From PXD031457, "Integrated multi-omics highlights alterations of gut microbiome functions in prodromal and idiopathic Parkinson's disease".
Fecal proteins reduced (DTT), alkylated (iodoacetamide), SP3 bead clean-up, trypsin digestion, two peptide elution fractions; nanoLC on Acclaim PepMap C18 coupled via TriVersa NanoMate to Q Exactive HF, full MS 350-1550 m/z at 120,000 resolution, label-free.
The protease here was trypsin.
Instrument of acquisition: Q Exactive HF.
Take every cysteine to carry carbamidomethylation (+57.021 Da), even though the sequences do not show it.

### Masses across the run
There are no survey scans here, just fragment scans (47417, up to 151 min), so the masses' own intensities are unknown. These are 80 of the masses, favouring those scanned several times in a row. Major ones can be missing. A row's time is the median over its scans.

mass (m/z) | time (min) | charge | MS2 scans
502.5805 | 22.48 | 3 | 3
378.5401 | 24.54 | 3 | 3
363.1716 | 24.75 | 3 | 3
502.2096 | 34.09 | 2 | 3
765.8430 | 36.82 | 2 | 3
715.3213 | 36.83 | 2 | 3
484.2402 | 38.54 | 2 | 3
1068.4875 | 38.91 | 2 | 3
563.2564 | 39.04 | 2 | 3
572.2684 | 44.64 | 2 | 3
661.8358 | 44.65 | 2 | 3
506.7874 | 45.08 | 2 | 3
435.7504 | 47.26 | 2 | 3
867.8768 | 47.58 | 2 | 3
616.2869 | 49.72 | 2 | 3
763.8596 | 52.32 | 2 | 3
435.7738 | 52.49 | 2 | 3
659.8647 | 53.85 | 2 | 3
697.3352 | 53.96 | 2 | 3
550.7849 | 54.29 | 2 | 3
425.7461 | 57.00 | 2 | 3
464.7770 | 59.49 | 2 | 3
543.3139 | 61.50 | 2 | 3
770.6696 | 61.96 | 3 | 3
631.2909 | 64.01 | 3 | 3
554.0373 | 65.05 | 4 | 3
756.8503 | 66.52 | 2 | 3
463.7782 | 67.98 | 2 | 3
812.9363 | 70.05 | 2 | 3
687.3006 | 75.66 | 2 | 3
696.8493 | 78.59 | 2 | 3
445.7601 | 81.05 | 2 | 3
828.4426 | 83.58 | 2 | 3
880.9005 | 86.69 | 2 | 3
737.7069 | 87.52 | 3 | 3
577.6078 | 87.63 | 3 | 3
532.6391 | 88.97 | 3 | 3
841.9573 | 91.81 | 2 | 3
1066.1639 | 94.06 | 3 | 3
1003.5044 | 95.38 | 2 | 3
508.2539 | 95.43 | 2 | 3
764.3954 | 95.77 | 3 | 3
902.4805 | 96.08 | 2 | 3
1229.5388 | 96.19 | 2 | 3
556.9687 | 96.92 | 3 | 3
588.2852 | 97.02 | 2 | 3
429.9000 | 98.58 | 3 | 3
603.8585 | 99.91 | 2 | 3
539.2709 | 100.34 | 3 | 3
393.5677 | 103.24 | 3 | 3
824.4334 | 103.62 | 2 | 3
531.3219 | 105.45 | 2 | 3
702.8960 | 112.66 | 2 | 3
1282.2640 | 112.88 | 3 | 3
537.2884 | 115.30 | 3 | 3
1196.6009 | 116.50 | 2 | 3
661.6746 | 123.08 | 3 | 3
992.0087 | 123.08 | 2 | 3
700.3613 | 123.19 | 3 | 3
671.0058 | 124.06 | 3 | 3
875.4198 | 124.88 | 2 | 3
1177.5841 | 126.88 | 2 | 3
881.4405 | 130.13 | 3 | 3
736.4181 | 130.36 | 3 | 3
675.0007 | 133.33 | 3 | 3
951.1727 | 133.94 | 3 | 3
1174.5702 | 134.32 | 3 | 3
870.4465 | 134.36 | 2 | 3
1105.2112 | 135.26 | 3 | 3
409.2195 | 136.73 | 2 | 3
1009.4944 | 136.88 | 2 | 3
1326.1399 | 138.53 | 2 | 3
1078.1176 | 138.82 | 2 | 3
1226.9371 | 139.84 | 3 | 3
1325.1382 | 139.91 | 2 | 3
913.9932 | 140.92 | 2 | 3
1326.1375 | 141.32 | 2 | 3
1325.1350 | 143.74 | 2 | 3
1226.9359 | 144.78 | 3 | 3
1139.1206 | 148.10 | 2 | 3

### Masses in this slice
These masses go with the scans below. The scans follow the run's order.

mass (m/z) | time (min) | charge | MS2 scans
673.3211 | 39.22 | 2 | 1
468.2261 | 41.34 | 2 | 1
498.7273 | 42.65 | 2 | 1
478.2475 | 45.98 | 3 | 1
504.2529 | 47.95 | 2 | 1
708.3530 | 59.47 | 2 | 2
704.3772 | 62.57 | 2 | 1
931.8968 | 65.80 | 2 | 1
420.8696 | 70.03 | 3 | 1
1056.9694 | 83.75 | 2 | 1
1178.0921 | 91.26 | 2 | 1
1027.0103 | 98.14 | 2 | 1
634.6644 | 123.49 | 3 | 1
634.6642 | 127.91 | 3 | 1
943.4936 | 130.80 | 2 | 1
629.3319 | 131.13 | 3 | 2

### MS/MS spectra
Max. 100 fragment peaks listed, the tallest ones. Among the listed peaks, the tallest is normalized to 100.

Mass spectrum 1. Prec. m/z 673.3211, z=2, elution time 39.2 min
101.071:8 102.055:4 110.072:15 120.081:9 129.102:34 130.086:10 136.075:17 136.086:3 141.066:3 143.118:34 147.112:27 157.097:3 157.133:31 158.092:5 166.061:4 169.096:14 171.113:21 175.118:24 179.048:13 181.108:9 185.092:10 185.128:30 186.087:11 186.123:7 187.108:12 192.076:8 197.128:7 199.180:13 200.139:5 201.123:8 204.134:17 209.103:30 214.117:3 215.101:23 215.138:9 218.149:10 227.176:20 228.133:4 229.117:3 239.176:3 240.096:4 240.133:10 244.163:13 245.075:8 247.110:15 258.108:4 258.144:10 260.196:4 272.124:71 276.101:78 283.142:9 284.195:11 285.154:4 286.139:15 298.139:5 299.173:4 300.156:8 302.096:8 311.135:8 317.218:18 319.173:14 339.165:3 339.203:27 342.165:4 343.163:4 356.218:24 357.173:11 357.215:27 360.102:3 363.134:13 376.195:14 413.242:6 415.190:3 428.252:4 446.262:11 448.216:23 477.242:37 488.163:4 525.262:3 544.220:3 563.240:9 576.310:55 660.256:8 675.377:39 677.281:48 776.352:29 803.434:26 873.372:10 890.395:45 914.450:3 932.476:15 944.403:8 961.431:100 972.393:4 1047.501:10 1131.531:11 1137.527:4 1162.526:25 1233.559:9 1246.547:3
Suggested sequence: VDGIANVNDESGR [99%]
Ion assignments: 102.055 [imm. E] | 158.092 [y1-NH3] | 175.118 [y1] | 187.108 [a2] | 215.101 [b2] | 272.124 [b3] | 285.154 [ANV internal] | 286.139 [DGI internal] | 299.173 [IAN internal] | 319.173 [y3] | 357.173 [DGIA internal] | 448.216 [y4] | 563.240 [y5] | 660.256 [y6-NH3] | 677.281 [y6] | 776.352 [y7] | 873.372 [y8-NH3] | 890.395 [y8] | 944.403 [y9-NH3] | 961.431 [y9] | 1131.531 [y11] | 1246.547 [y12]

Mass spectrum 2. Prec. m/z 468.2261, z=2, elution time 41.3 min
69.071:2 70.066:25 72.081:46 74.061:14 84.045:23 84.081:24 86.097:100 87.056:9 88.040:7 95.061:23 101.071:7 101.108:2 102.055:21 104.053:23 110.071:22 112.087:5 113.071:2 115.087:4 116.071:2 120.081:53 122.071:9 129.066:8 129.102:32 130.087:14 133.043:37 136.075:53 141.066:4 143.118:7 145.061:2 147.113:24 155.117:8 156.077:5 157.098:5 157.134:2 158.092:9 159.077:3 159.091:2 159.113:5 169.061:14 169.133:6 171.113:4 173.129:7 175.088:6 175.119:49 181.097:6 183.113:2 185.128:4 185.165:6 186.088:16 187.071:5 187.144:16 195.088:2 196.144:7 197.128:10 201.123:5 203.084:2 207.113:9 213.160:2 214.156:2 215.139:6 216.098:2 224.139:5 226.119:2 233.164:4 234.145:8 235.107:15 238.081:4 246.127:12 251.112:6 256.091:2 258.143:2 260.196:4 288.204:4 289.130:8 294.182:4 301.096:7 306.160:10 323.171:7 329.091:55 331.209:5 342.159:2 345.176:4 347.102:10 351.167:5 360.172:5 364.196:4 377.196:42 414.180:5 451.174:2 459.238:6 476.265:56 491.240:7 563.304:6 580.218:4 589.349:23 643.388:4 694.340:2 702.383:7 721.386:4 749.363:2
Suggested sequence: EGCIVAMR [99%]
Ion assignments: 72.081 [imm. V] | 84.045 [imm. E-H2O] | 86.097 [imm. L/I] | 102.055 [a1] | 104.053 [imm. M] | 112.087 [imm. R-NH3] | 133.043 [imm. C(cam)] | 143.118 [VA-CO internal] | 158.092 [y1-NH3] | 159.077 [a2] | 169.061 [b2-H2O] | 171.113 [VA internal] | 175.088 [AM-CO internal] | 175.119 [y1] | 185.165 [IV-CO internal] | 187.071 [b2] | 203.084 [AM internal] | 213.160 [IV internal] | 289.130 [y2-NH3] | 306.160 [y2] | 329.091 [b3-H2O] | 347.102 [b3] | 360.172 [y3-NH3] | 377.196 [y3] | 459.238 [y4-NH3] | 476.265 [y4] | 589.349 [y5]

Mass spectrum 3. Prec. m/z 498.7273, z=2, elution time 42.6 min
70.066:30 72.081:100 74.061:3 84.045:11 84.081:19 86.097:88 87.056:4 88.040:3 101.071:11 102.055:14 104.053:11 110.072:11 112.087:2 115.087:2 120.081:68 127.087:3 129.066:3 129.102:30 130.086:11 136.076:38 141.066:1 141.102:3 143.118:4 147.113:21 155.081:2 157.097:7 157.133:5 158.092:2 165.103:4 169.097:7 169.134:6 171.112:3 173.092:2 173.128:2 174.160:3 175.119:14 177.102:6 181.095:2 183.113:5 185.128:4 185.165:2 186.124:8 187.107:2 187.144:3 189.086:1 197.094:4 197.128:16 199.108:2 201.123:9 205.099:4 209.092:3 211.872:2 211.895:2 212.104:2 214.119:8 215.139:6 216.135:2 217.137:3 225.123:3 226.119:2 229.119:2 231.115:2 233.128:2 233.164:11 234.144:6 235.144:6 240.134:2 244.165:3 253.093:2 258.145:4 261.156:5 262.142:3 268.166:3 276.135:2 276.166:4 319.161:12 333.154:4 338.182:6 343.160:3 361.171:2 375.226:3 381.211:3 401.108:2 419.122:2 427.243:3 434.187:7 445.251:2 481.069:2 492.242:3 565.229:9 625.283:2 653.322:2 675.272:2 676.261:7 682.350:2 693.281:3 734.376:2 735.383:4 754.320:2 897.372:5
Suggested sequence: VGFQMDGDK [99%]
Ion assignments: 72.081 [imm. V] | 84.045 [imm. Q-NH3] | 84.081 [imm. K-NH3] | 88.040 [imm. D] | 101.071 [imm. Q] | 104.053 [imm. M] | 120.081 [imm. F] | 129.102 [a2] | 130.086 [y1-NH3] | 147.113 [y1] | 157.097 [b2] | 262.142 [y2] | 276.166 [a3] | 319.161 [y3] | 333.154 [GFQ internal] | 419.122 [MDGD internal] | 434.187 [y4] | 565.229 [y5] | 675.272 [y6-H2O] | 676.261 [y6-NH3] | 693.281 [y6] | 897.372 [y8]

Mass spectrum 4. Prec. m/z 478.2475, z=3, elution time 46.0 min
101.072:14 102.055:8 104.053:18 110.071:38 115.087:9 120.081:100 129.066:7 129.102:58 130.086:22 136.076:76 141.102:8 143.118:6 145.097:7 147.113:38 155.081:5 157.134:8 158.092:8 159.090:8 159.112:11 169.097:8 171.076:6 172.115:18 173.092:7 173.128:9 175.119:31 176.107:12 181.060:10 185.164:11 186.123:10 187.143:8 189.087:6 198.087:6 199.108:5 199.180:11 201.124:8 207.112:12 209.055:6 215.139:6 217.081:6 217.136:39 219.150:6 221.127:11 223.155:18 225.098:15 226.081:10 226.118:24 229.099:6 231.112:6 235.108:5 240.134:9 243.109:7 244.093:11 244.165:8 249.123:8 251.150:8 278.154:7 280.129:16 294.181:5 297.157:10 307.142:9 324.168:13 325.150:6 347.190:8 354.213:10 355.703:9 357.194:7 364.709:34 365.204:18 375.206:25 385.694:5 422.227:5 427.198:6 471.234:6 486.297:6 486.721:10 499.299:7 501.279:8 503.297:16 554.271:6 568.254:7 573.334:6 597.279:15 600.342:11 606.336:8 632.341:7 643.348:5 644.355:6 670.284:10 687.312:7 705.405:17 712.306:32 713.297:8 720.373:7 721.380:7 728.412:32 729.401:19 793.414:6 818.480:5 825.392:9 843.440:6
Suggested sequence: QNVFTDPQKPMK [99%]
Ion assignments: 101.072 [a1] | 104.053 [imm. M] | 120.081 [imm. F] | 129.102 [y1-H2O] | 130.086 [y1-NH3] | 147.113 [y1] | 225.098 [b2-H2O] | 226.081 [b2-NH3] | 243.109 [b2] | 278.154 [y2] | 324.168 [b3-H2O] | 325.150 [b3-NH3] | 354.213 [PQK internal] | 357.194 [y3-H2O] | 364.709 [y6^2] | 375.206 [y3] | 422.227 [y7^2] | 471.234 [b4-H2O] | 503.297 [y4] | 687.312 [b6-H2O] | 728.412 [y6] | 843.440 [y7]

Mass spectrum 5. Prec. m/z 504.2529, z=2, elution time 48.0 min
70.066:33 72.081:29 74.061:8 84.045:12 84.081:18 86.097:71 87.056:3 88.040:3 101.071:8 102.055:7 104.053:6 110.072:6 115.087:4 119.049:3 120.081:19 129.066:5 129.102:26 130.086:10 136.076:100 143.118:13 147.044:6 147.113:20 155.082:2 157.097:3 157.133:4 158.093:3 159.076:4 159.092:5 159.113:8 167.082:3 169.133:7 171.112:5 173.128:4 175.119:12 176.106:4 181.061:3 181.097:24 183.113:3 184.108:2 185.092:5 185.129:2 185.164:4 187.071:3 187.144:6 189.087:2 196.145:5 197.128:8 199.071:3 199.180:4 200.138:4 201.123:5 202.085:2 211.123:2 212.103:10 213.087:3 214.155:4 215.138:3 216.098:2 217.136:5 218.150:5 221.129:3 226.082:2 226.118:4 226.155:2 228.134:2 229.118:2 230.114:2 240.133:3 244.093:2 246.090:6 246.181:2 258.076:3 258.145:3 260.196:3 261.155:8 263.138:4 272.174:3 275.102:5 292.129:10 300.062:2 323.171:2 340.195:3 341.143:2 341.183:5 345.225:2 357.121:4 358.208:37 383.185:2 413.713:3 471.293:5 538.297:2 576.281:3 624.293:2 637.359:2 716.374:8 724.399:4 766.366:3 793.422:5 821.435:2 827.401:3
Suggested sequence: YQMNLPNK [99%]
Ion assignments: 70.066 [imm. P] | 84.045 [imm. Q-NH3] | 84.081 [imm. K-NH3] | 86.097 [imm. L/I] | 87.056 [imm. N] | 101.071 [imm. Q] | 104.053 [imm. M] | 129.102 [y1-H2O] | 130.086 [y1-NH3] | 136.076 [imm. Y] | 147.113 [y1] | 184.108 [PN-CO internal] | 200.138 [NL-CO internal] | 212.103 [PN internal] | 228.134 [NL internal] | 246.090 [MN internal] | 261.155 [y2] | 275.102 [b2-NH3] | 292.129 [b2] | 340.195 [y3-H2O] | 341.183 [y3-NH3] | 358.208 [y3] | 471.293 [y4] | 716.374 [y6] | 827.401 [y7-NH3]

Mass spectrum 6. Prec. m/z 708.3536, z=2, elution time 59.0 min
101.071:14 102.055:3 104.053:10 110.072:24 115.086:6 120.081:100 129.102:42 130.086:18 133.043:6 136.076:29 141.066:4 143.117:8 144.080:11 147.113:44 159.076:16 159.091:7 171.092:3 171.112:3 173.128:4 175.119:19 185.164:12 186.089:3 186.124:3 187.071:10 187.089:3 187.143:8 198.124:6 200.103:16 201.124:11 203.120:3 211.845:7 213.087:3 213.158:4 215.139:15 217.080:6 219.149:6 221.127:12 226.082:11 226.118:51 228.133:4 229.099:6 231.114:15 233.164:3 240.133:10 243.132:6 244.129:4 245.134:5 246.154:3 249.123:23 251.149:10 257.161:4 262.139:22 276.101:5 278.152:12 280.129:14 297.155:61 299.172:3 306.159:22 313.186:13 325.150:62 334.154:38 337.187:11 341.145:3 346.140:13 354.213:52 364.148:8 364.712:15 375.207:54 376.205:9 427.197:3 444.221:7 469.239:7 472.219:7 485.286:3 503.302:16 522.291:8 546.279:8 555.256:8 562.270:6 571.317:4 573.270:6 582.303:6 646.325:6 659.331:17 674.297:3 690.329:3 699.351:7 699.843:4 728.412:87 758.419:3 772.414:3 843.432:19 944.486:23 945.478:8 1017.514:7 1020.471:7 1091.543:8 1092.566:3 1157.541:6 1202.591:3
Compared with scan 4, this peptide measures about 17.03 Da lighter. The peaks in common include scan 4's y1, y2, y3, y4, y6, y6^2 and y7. Shifted by that mass: that scan's b2 to 226.082.
Suggested sequence: (pyro)-QNVFTDPQKPMK [99%]
Ion assignments: 101.071 [imm. Q] | 104.053 [imm. M] | 120.081 [imm. F] | 129.102 [y1-H2O] | 130.086 [y1-NH3] | 147.113 [y1] | 198.124 [PQ-CO internal] | 213.087 [DP internal] | 217.080 [TD internal] | 221.127 [FT-CO internal] | 226.082 [b2] | 226.118 [PQ internal] | 229.099 [PM internal] | 231.114 [FT-H2O internal] | 249.123 [FT internal] | 257.161 [QK internal] | 278.152 [y2] | 297.155 [a3] | 325.150 [b3] | 341.145 [DPQ internal] | 346.140 [FTD-H2O internal] | 354.213 [PQK internal] | 364.148 [FTD internal] | 364.712 [y6^2] | 375.207 [y3] | 444.221 [a4] | 469.239 [DPQK internal] | 472.219 [b4] | 485.286 [y4-H2O] | 503.302 [y4] | 546.279 [y9^2] | 555.256 [b5-H2O] | 573.270 [b5] | 582.303 [PQKPM internal] | 699.351 [prec-H2O^2] | 699.843 [prec-NH3^2] | 728.412 [y6] | 843.432 [y7] | 944.486 [y8] | 1091.543 [y9]

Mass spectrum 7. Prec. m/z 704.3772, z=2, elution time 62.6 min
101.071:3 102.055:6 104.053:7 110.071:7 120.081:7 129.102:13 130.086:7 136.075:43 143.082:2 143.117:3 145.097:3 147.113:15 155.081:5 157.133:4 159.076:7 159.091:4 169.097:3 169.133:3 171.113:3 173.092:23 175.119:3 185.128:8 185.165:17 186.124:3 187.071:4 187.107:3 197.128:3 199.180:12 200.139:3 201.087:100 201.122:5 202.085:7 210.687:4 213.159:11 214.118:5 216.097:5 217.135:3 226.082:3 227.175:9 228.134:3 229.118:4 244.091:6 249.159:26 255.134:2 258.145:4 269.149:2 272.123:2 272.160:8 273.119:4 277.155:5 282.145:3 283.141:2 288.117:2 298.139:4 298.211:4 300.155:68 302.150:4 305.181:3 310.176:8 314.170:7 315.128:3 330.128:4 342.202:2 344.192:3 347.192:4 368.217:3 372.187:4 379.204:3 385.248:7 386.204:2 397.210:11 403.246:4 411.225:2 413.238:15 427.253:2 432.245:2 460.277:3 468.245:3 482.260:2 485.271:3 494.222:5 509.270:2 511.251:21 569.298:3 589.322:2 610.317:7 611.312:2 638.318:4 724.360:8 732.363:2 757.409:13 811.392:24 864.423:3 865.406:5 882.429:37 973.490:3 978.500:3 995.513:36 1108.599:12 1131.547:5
Suggested sequence: AEVILASNVNSYK [99%]
Ion assignments: 102.055 [imm. E] | 129.102 [y1-H2O] | 130.086 [y1-NH3] | 136.075 [imm. Y] | 147.113 [y1] | 157.133 [LA-CO internal] | 159.076 [AS internal] | 173.092 [a2] | 185.128 [LA internal] | 185.165 [VI-CO internal] | 186.124 [NV-CO internal] | 199.180 [IL-CO internal] | 201.087 [b2] | 201.122 [EV-CO internal] | 213.159 [VI internal] | 214.118 [NV internal] | 227.175 [IL internal] | 229.118 [EV internal] | 272.160 [a3] | 273.119 [ASN internal] | 282.145 [b3-H2O] | 298.211 [ILA internal] | 300.155 [b3] | 310.176 [y2] | 342.202 [EVI internal] | 372.187 [ASNV internal] | 386.204 [LASN internal] | 397.210 [y3] | 413.238 [b4] | 494.222 [y4-NH3] | 511.251 [y4] | 610.317 [y5] | 724.360 [y6] | 811.392 [y7] | 864.423 [y8-H2O] | 865.406 [y8-NH3] | 882.429 [y8] | 995.513 [y9] | 1108.599 [y10]

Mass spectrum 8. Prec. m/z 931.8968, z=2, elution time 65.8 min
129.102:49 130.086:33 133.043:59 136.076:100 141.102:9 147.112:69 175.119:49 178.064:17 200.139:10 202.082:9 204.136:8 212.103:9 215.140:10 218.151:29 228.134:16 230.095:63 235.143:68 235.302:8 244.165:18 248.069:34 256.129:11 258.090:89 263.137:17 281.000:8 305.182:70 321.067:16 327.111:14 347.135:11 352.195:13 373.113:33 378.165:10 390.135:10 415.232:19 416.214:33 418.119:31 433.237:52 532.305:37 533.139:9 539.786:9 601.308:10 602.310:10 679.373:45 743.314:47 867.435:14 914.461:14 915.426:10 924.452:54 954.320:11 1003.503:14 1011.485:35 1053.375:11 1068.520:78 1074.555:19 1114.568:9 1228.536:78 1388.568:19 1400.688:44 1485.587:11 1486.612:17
Suggested sequence: VYDPCCGSGGMFVQSAK [99%]
Ion assignments: 129.102 [y1-H2O] | 130.086 [y1-NH3] | 133.043 [imm. C(cam)] | 136.076 [imm. Y] | 147.112 [y1] | 200.139 [y2-H2O] | 202.082 [GSG internal] | 218.151 [y2] | 228.134 [VQ internal] | 230.095 [PC-CO internal] | 235.143 [a2] | 258.090 [PC internal] | 263.137 [b2] | 305.182 [y3] | 321.067 [CC internal] | 373.113 [DPC internal] | 378.165 [b3] | 415.232 [y4-H2O] | 416.214 [y4-NH3] | 418.119 [PCC internal] | 433.237 [y4] | 532.305 [y5] | 679.373 [y6] | 743.314 [y14^2] | 867.435 [y8] | 924.452 [y9] | 1011.485 [y10] | 1053.375 [b10] | 1068.520 [y11] | 1228.536 [y12] | 1388.568 [y13]

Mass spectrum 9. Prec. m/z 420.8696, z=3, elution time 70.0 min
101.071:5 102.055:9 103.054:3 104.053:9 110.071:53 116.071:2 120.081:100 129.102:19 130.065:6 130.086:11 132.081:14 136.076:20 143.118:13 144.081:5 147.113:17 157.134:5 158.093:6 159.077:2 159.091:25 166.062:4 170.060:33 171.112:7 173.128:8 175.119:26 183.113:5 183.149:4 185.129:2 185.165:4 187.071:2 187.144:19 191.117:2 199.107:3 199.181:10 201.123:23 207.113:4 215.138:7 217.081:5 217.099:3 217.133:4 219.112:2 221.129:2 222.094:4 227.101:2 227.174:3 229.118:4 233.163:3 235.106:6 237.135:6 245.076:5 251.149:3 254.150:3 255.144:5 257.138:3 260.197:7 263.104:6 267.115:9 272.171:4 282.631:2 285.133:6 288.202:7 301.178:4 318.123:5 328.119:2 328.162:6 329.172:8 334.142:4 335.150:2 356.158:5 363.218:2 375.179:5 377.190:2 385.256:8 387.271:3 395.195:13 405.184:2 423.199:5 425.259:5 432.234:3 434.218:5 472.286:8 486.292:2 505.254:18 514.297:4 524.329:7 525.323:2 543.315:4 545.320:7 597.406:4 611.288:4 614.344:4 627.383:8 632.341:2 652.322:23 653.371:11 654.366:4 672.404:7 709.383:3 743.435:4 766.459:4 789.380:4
Suggested sequence: WADVHFAVCR [95%]
Ion assignments: 110.071 [imm. H] | 120.081 [imm. F] | 158.093 [y1-NH3] | 159.091 [imm. W] | 175.119 [y1] | 318.123 [y2-NH3] | 335.150 [y2] | 395.195 [y6^2] | 423.199 [ADVH internal] | 434.218 [y3] | 505.254 [y4] | 652.322 [y5] | 789.380 [y6]

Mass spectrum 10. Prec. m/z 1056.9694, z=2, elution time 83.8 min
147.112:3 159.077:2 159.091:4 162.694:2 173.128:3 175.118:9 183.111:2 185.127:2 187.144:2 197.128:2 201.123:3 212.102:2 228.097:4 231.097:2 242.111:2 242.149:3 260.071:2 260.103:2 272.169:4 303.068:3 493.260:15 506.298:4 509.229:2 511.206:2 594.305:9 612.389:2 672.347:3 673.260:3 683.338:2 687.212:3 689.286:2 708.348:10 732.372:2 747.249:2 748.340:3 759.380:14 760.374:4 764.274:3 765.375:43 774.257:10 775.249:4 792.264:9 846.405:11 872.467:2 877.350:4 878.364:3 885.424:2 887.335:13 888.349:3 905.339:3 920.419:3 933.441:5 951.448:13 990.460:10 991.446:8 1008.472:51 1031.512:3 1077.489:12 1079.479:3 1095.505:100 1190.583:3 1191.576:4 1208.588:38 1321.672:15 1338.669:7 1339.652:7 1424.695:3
Suggested sequence: no peptide assigned

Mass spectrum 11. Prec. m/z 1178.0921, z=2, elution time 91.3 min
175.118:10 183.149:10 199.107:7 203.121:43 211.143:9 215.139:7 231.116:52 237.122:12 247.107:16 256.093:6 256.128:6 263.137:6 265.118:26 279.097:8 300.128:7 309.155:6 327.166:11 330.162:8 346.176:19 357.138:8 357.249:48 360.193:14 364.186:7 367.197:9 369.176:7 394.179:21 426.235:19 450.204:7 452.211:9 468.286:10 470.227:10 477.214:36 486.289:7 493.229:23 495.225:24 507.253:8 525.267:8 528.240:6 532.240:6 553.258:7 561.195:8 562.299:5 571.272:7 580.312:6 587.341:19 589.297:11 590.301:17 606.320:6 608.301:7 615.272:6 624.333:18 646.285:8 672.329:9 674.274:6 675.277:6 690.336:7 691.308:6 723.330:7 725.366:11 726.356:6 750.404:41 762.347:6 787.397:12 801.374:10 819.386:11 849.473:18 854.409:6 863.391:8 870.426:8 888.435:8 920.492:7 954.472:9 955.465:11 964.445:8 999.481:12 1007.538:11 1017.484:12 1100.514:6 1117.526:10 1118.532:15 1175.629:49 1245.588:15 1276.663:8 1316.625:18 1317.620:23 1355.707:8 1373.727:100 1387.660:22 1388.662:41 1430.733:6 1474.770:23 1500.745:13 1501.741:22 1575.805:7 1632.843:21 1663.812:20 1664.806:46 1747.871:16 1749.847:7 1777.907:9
Suggested sequence: MVYTLDGTTPTPASAVYTEPIK [99%]
Ion assignments: 183.149 [PI-CO internal] | 199.107 [TP internal] | 203.121 [a2] | 211.143 [PI internal] | 215.139 [TL internal] | 231.116 [b2] | 237.122 [YT-CO internal] | 247.107 [YT-H2O internal] | 256.128 [PAS internal] | 263.137 [VY internal] | 265.118 [YT internal] | 327.166 [PASA internal] | 330.162 [TLD internal] | 346.176 [VYT-H2O internal] | 357.249 [y3] | 364.186 [VYT internal] | 367.197 [PTPA internal] | 394.179 [b3] | 426.235 [PASAV internal] | 468.286 [y4-H2O] | 477.214 [b4-H2O] | 486.289 [y4] | 493.229 [YTLD internal] | 495.225 [b4] | 525.267 [PTPASA internal] | 580.312 [a5] | 587.341 [y5] | 589.297 [PASAVY internal] | 590.301 [b5-H2O] | 608.301 [b5] | 723.330 [b6] | 750.404 [y6] | 762.347 [b7-H2O] | 849.473 [y7] | 863.391 [b8-H2O] | 920.492 [y8] | 964.445 [b9-H2O] | 1007.538 [y9] | 1175.629 [y11] | 1276.663 [y12] | 1355.707 [y13-H2O] | 1373.727 [y13] | 1474.770 [y14] | 1575.805 [y15] | 1632.843 [y16] | 1747.871 [y17]
Probable co-eluting peptide: YDANNIYLAAQYTQTYNATR (2+), giving 175.118 [y1] | 279.097 [b2] | 1117.526 [y9] | 1245.588 [y10] | 1316.625 [y11] | 1387.660 [y12] | 1500.745 [y13] | 1663.812 [y14]

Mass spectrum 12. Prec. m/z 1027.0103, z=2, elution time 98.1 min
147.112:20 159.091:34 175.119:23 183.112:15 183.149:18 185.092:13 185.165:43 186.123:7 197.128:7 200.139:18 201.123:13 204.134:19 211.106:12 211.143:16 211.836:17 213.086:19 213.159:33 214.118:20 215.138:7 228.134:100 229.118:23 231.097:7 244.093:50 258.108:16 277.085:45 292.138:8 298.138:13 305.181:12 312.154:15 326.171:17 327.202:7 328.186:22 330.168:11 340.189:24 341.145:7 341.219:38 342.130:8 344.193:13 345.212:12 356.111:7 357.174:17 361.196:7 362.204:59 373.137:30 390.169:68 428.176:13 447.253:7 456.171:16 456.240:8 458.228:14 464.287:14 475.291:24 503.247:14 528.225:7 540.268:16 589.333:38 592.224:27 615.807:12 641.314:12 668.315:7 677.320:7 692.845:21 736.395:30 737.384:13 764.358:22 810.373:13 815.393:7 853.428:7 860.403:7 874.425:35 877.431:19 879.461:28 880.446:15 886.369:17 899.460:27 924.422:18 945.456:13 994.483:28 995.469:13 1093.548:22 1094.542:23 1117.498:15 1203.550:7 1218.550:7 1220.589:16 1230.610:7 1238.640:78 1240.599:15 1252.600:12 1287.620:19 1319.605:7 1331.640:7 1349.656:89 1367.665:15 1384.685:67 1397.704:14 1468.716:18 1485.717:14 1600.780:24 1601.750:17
Suggested sequence: VLDQETEPIEYFNIGTGK [99%]
Ion assignments: 147.112 [y1] | 185.165 [a2] | 186.123 [y2-H2O] | 204.134 [y2] | 213.159 [b2] | 305.181 [y3] | 328.186 [b3] | 340.189 [EPI internal] | 344.193 [y4-H2O] | 357.174 [LDQ internal] | 362.204 [y4] | 373.137 [DQE internal] | 456.240 [b4] | 475.291 [y5] | 503.247 [PIEY internal] | 589.333 [y6] | 668.315 [b6-H2O] | 736.395 [y7] | 764.358 [PIEYFN internal] | 899.460 [y8] | 1238.640 [y11] | 1349.656 [y12-H2O] | 1367.665 [y12] | 1468.716 [y13]

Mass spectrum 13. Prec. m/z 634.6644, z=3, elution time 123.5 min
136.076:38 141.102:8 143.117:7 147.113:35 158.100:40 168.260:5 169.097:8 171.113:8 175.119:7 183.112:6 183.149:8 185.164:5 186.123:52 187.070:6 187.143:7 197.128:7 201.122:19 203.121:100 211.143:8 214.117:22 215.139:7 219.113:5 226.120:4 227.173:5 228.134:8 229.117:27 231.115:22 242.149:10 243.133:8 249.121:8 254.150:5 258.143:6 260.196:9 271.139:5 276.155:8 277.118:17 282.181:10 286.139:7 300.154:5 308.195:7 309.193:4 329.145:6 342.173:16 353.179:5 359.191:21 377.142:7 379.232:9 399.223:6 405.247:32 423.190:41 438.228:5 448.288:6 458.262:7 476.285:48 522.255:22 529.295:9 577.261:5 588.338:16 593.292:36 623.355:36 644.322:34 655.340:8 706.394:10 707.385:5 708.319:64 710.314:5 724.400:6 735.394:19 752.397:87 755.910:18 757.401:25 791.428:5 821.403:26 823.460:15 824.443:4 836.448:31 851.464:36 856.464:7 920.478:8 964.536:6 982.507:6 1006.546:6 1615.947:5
Suggested sequence: MVPPPLAFEVLDAVM(ox)EK [99%]
Ion assignments: 147.113 [y1] | 203.121 [a2] | 231.115 [b2] | 258.143 [y2-H2O] | 276.155 [y2] | 282.181 [PLA internal] | 286.139 [DAV internal] | 300.154 [LDA internal] | 308.195 [PPL internal] | 359.191 [y3-CH4SO] | 379.232 [PPLA internal] | 399.223 [VLDA internal] | 405.247 [PPPL internal] | 423.190 [y3] | 458.262 [y4-CH4SO] | 476.285 [PPPLA internal] | 522.255 [y4] | 529.295 [y5-CH4SO] | 593.292 [y5] | 623.355 [PPPLAF internal] | 644.322 [y6-CH4SO] | 655.340 [PPLAFE internal] | 706.394 [b7] | 708.319 [y6] | 821.403 [y7] | 836.448 [y15^2] | 920.478 [y8] | 982.507 [b9]

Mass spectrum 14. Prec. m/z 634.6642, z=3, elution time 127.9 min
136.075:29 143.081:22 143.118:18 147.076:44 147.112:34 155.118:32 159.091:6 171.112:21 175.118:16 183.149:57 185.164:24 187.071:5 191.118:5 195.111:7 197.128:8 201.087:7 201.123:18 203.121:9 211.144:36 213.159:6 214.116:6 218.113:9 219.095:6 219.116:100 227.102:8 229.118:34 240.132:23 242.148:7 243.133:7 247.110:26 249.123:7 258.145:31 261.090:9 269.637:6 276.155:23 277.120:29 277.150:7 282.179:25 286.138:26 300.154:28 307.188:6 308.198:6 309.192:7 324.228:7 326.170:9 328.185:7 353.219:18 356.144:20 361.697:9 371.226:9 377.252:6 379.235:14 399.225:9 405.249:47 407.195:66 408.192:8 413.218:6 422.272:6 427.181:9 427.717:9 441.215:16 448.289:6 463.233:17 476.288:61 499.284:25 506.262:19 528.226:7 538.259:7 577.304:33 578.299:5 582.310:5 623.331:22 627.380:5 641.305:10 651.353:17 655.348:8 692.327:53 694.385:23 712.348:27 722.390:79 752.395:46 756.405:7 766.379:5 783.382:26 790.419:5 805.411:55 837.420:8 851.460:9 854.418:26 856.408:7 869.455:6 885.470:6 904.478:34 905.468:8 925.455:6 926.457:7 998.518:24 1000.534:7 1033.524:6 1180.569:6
Suggested sequence: M(ox)VPPPLAFEVLDAVMEK [99%]
Ion assignments: 147.112 [y1] | 219.116 [a2] | 247.110 [b2] | 258.145 [y2-H2O] | 276.155 [y2] | 282.179 [PLA internal] | 286.138 [DAV internal] | 300.154 [LDA internal] | 308.198 [PPL internal] | 328.185 [VLD internal] | 379.235 [PPLA internal] | 399.225 [VLDA internal] | 405.249 [PPPL internal] | 407.195 [y3] | 413.218 [a4] | 441.215 [b4] | 476.288 [PPPLA internal] | 506.262 [y4] | 577.304 [y5] | 651.353 [b6] | 655.348 [PPLAFE internal] | 692.327 [y6] | 722.390 [b7] | 805.411 [y7] | 869.455 [b8] | 904.478 [y8] | 1033.524 [y9]

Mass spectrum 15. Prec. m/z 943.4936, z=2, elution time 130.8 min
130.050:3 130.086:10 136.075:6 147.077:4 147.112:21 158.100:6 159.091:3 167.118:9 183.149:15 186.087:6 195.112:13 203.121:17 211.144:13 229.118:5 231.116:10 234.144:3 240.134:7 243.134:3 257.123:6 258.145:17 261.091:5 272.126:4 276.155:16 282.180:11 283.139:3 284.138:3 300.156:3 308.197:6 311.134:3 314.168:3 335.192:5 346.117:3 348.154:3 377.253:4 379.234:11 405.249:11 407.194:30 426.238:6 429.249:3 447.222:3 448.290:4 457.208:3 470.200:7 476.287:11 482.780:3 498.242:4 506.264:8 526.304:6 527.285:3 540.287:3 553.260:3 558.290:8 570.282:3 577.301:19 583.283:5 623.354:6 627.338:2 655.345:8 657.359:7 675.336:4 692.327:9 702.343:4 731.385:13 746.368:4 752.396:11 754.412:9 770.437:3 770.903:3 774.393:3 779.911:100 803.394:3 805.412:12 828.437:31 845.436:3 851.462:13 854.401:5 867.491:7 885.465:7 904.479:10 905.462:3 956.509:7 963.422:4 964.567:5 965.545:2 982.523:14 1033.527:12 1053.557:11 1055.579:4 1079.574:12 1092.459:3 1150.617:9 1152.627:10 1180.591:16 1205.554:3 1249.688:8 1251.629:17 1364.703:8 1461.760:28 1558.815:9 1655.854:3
Compared with scan 14, this peptide measures about 16.00 Da lighter. Recurring here: that scan's y2, y3, y4, y5, y6, y7, y8 and y9. Moved by the same mass: that scan's b2 to 231.116.
Suggested sequence: MVPPPLAFEVLDAVMEK [99%]
Ion assignments: 130.086 [y1-NH3] | 147.112 [y1] | 167.118 [PP-CO internal] | 183.149 [PL-CO internal] | 195.112 [PP internal] | 203.121 [a2] | 211.144 [PL internal] | 229.118 [EV internal] | 231.116 [b2] | 258.145 [y2-H2O] | 261.091 [ME internal] | 276.155 [y2] | 282.180 [PLA internal] | 300.156 [LDA internal] | 308.197 [PPL internal] | 348.154 [AFE internal] | 379.234 [PPLA internal] | 405.249 [PPPL internal] | 407.194 [y3] | 429.249 [PLAF internal] | 447.222 [AFEV internal] | 476.287 [PPPLA internal] | 506.264 [y4] | 526.304 [PPLAF internal] | 558.290 [PLAFE internal] | 577.301 [y5] | 623.354 [PPPLAF internal] | 655.345 [PPLAFE internal] | 657.359 [PLAFEV internal] | 692.327 [y6] | 731.385 [y13^2] | 770.903 [y14-H2O^2] | 779.911 [y14^2] | 805.412 [y7] | 828.437 [y15^2] | 904.479 [y8] | 1033.527 [y9] | 1180.591 [y10] | 1251.629 [y11] | 1364.703 [y12] | 1461.760 [y13] | 1558.815 [y14] | 1655.854 [y15]

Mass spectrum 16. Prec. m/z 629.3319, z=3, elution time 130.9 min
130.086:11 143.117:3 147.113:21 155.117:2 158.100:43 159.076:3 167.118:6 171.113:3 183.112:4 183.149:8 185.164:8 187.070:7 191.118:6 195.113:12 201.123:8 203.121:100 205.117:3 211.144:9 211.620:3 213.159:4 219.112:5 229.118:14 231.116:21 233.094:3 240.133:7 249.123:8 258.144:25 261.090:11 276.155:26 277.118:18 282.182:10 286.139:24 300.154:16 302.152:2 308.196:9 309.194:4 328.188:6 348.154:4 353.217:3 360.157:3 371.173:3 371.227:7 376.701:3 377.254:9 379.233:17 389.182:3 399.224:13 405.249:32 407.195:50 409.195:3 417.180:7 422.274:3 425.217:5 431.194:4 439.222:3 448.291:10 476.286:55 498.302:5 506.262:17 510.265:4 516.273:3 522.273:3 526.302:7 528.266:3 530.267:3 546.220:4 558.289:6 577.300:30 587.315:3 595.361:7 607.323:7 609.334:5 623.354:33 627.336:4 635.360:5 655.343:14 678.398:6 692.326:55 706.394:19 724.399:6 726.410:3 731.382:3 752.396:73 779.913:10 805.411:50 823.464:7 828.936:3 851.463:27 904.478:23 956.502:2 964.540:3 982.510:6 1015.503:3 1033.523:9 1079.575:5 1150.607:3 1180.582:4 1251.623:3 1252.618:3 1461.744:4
The same neutral mass as scan 15, in a different charge state and at about the same time. The peaks in common include scan 15's y6, y7, y8, y9, y10, y11, y13^2 and y14^2.
Suggested sequence: MVPPPLAFEVLDAVMEK [99%]
Ion assignments: 130.086 [y1-NH3] | 143.117 [AV-CO internal] | 147.113 [y1] | 159.076 [DA-CO internal] | 167.118 [PP-CO internal] | 171.113 [AV internal] | 183.149 [PL-CO internal] | 185.164 [VL-CO internal] | 187.070 [DA internal] | 191.118 [AF-CO internal] | 195.113 [PP internal] | 201.123 [EV-CO internal] | 203.121 [a2] | 211.144 [PL internal] | 213.159 [VL internal] | 219.112 [AF internal] | 229.118 [EV internal] | 231.116 [b2] | 233.094 [ME-CO internal] | 249.123 [FE-CO internal] | 258.144 [y2-H2O] | 261.090 [ME internal] | 276.155 [y2] | 277.118 [FE internal] | 282.182 [PLA internal] | 286.139 [DAV internal] | 300.154 [LDA internal] | 302.152 [AVM internal] | 308.196 [PPL internal] | 328.188 [VLD internal] | 348.154 [AFE internal] | 360.157 [VME internal] | 379.233 [PPLA internal] | 389.182 [y3-H2O] | 399.224 [VLDA internal] | 405.249 [PPPL internal] | 407.195 [y3] | 417.180 [DAVM internal] | 425.217 [b4] | 431.194 [AVME internal] | 476.286 [PPPLA internal] | 506.262 [y4] | 522.273 [b5] | 526.302 [PPLAF internal] | 558.289 [PLAFE internal] | 577.300 [y5] | 623.354 [PPPLAF internal] | 635.360 [b6] | 655.343 [PPLAFE internal] | 678.398 [a7] | 692.326 [y6] | 706.394 [b7] | 731.382 [y13^2] | 779.913 [y14^2] | 805.411 [y7] | 904.478 [y8] | 982.510 [b9] | 1015.503 [y9-H2O] | 1033.523 [y9] | 1180.582 [y10] | 1251.623 [y11] | 1252.618 [y11 isotope]

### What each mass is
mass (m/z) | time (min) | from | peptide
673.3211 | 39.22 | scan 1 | VDGIANVNDESGR
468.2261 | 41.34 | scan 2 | EGCIVAMR
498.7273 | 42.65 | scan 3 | VGFQMDGDK
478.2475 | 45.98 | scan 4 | QNVFTDPQKPMK
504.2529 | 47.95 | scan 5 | YQMNLPNK
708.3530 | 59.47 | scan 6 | (pyro)-QNVFTDPQKPMK
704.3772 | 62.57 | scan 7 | AEVILASNVNSYK
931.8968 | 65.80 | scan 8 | VYDPCCGSGGMFVQSAK
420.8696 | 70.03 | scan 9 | WADVHFAVCR
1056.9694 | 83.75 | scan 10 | unlabelled
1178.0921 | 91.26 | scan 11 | MVYTLDGTTPTPASAVYTEPIK
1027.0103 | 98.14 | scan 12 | VLDQETEPIEYFNIGTGK
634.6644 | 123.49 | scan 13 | MVPPPLAFEVLDAVM(ox)EK
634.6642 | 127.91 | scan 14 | M(ox)VPPPLAFEVLDAVMEK
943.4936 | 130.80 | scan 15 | MVPPPLAFEVLDAVMEK
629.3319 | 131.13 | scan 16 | MVPPPLAFEVLDAVMEK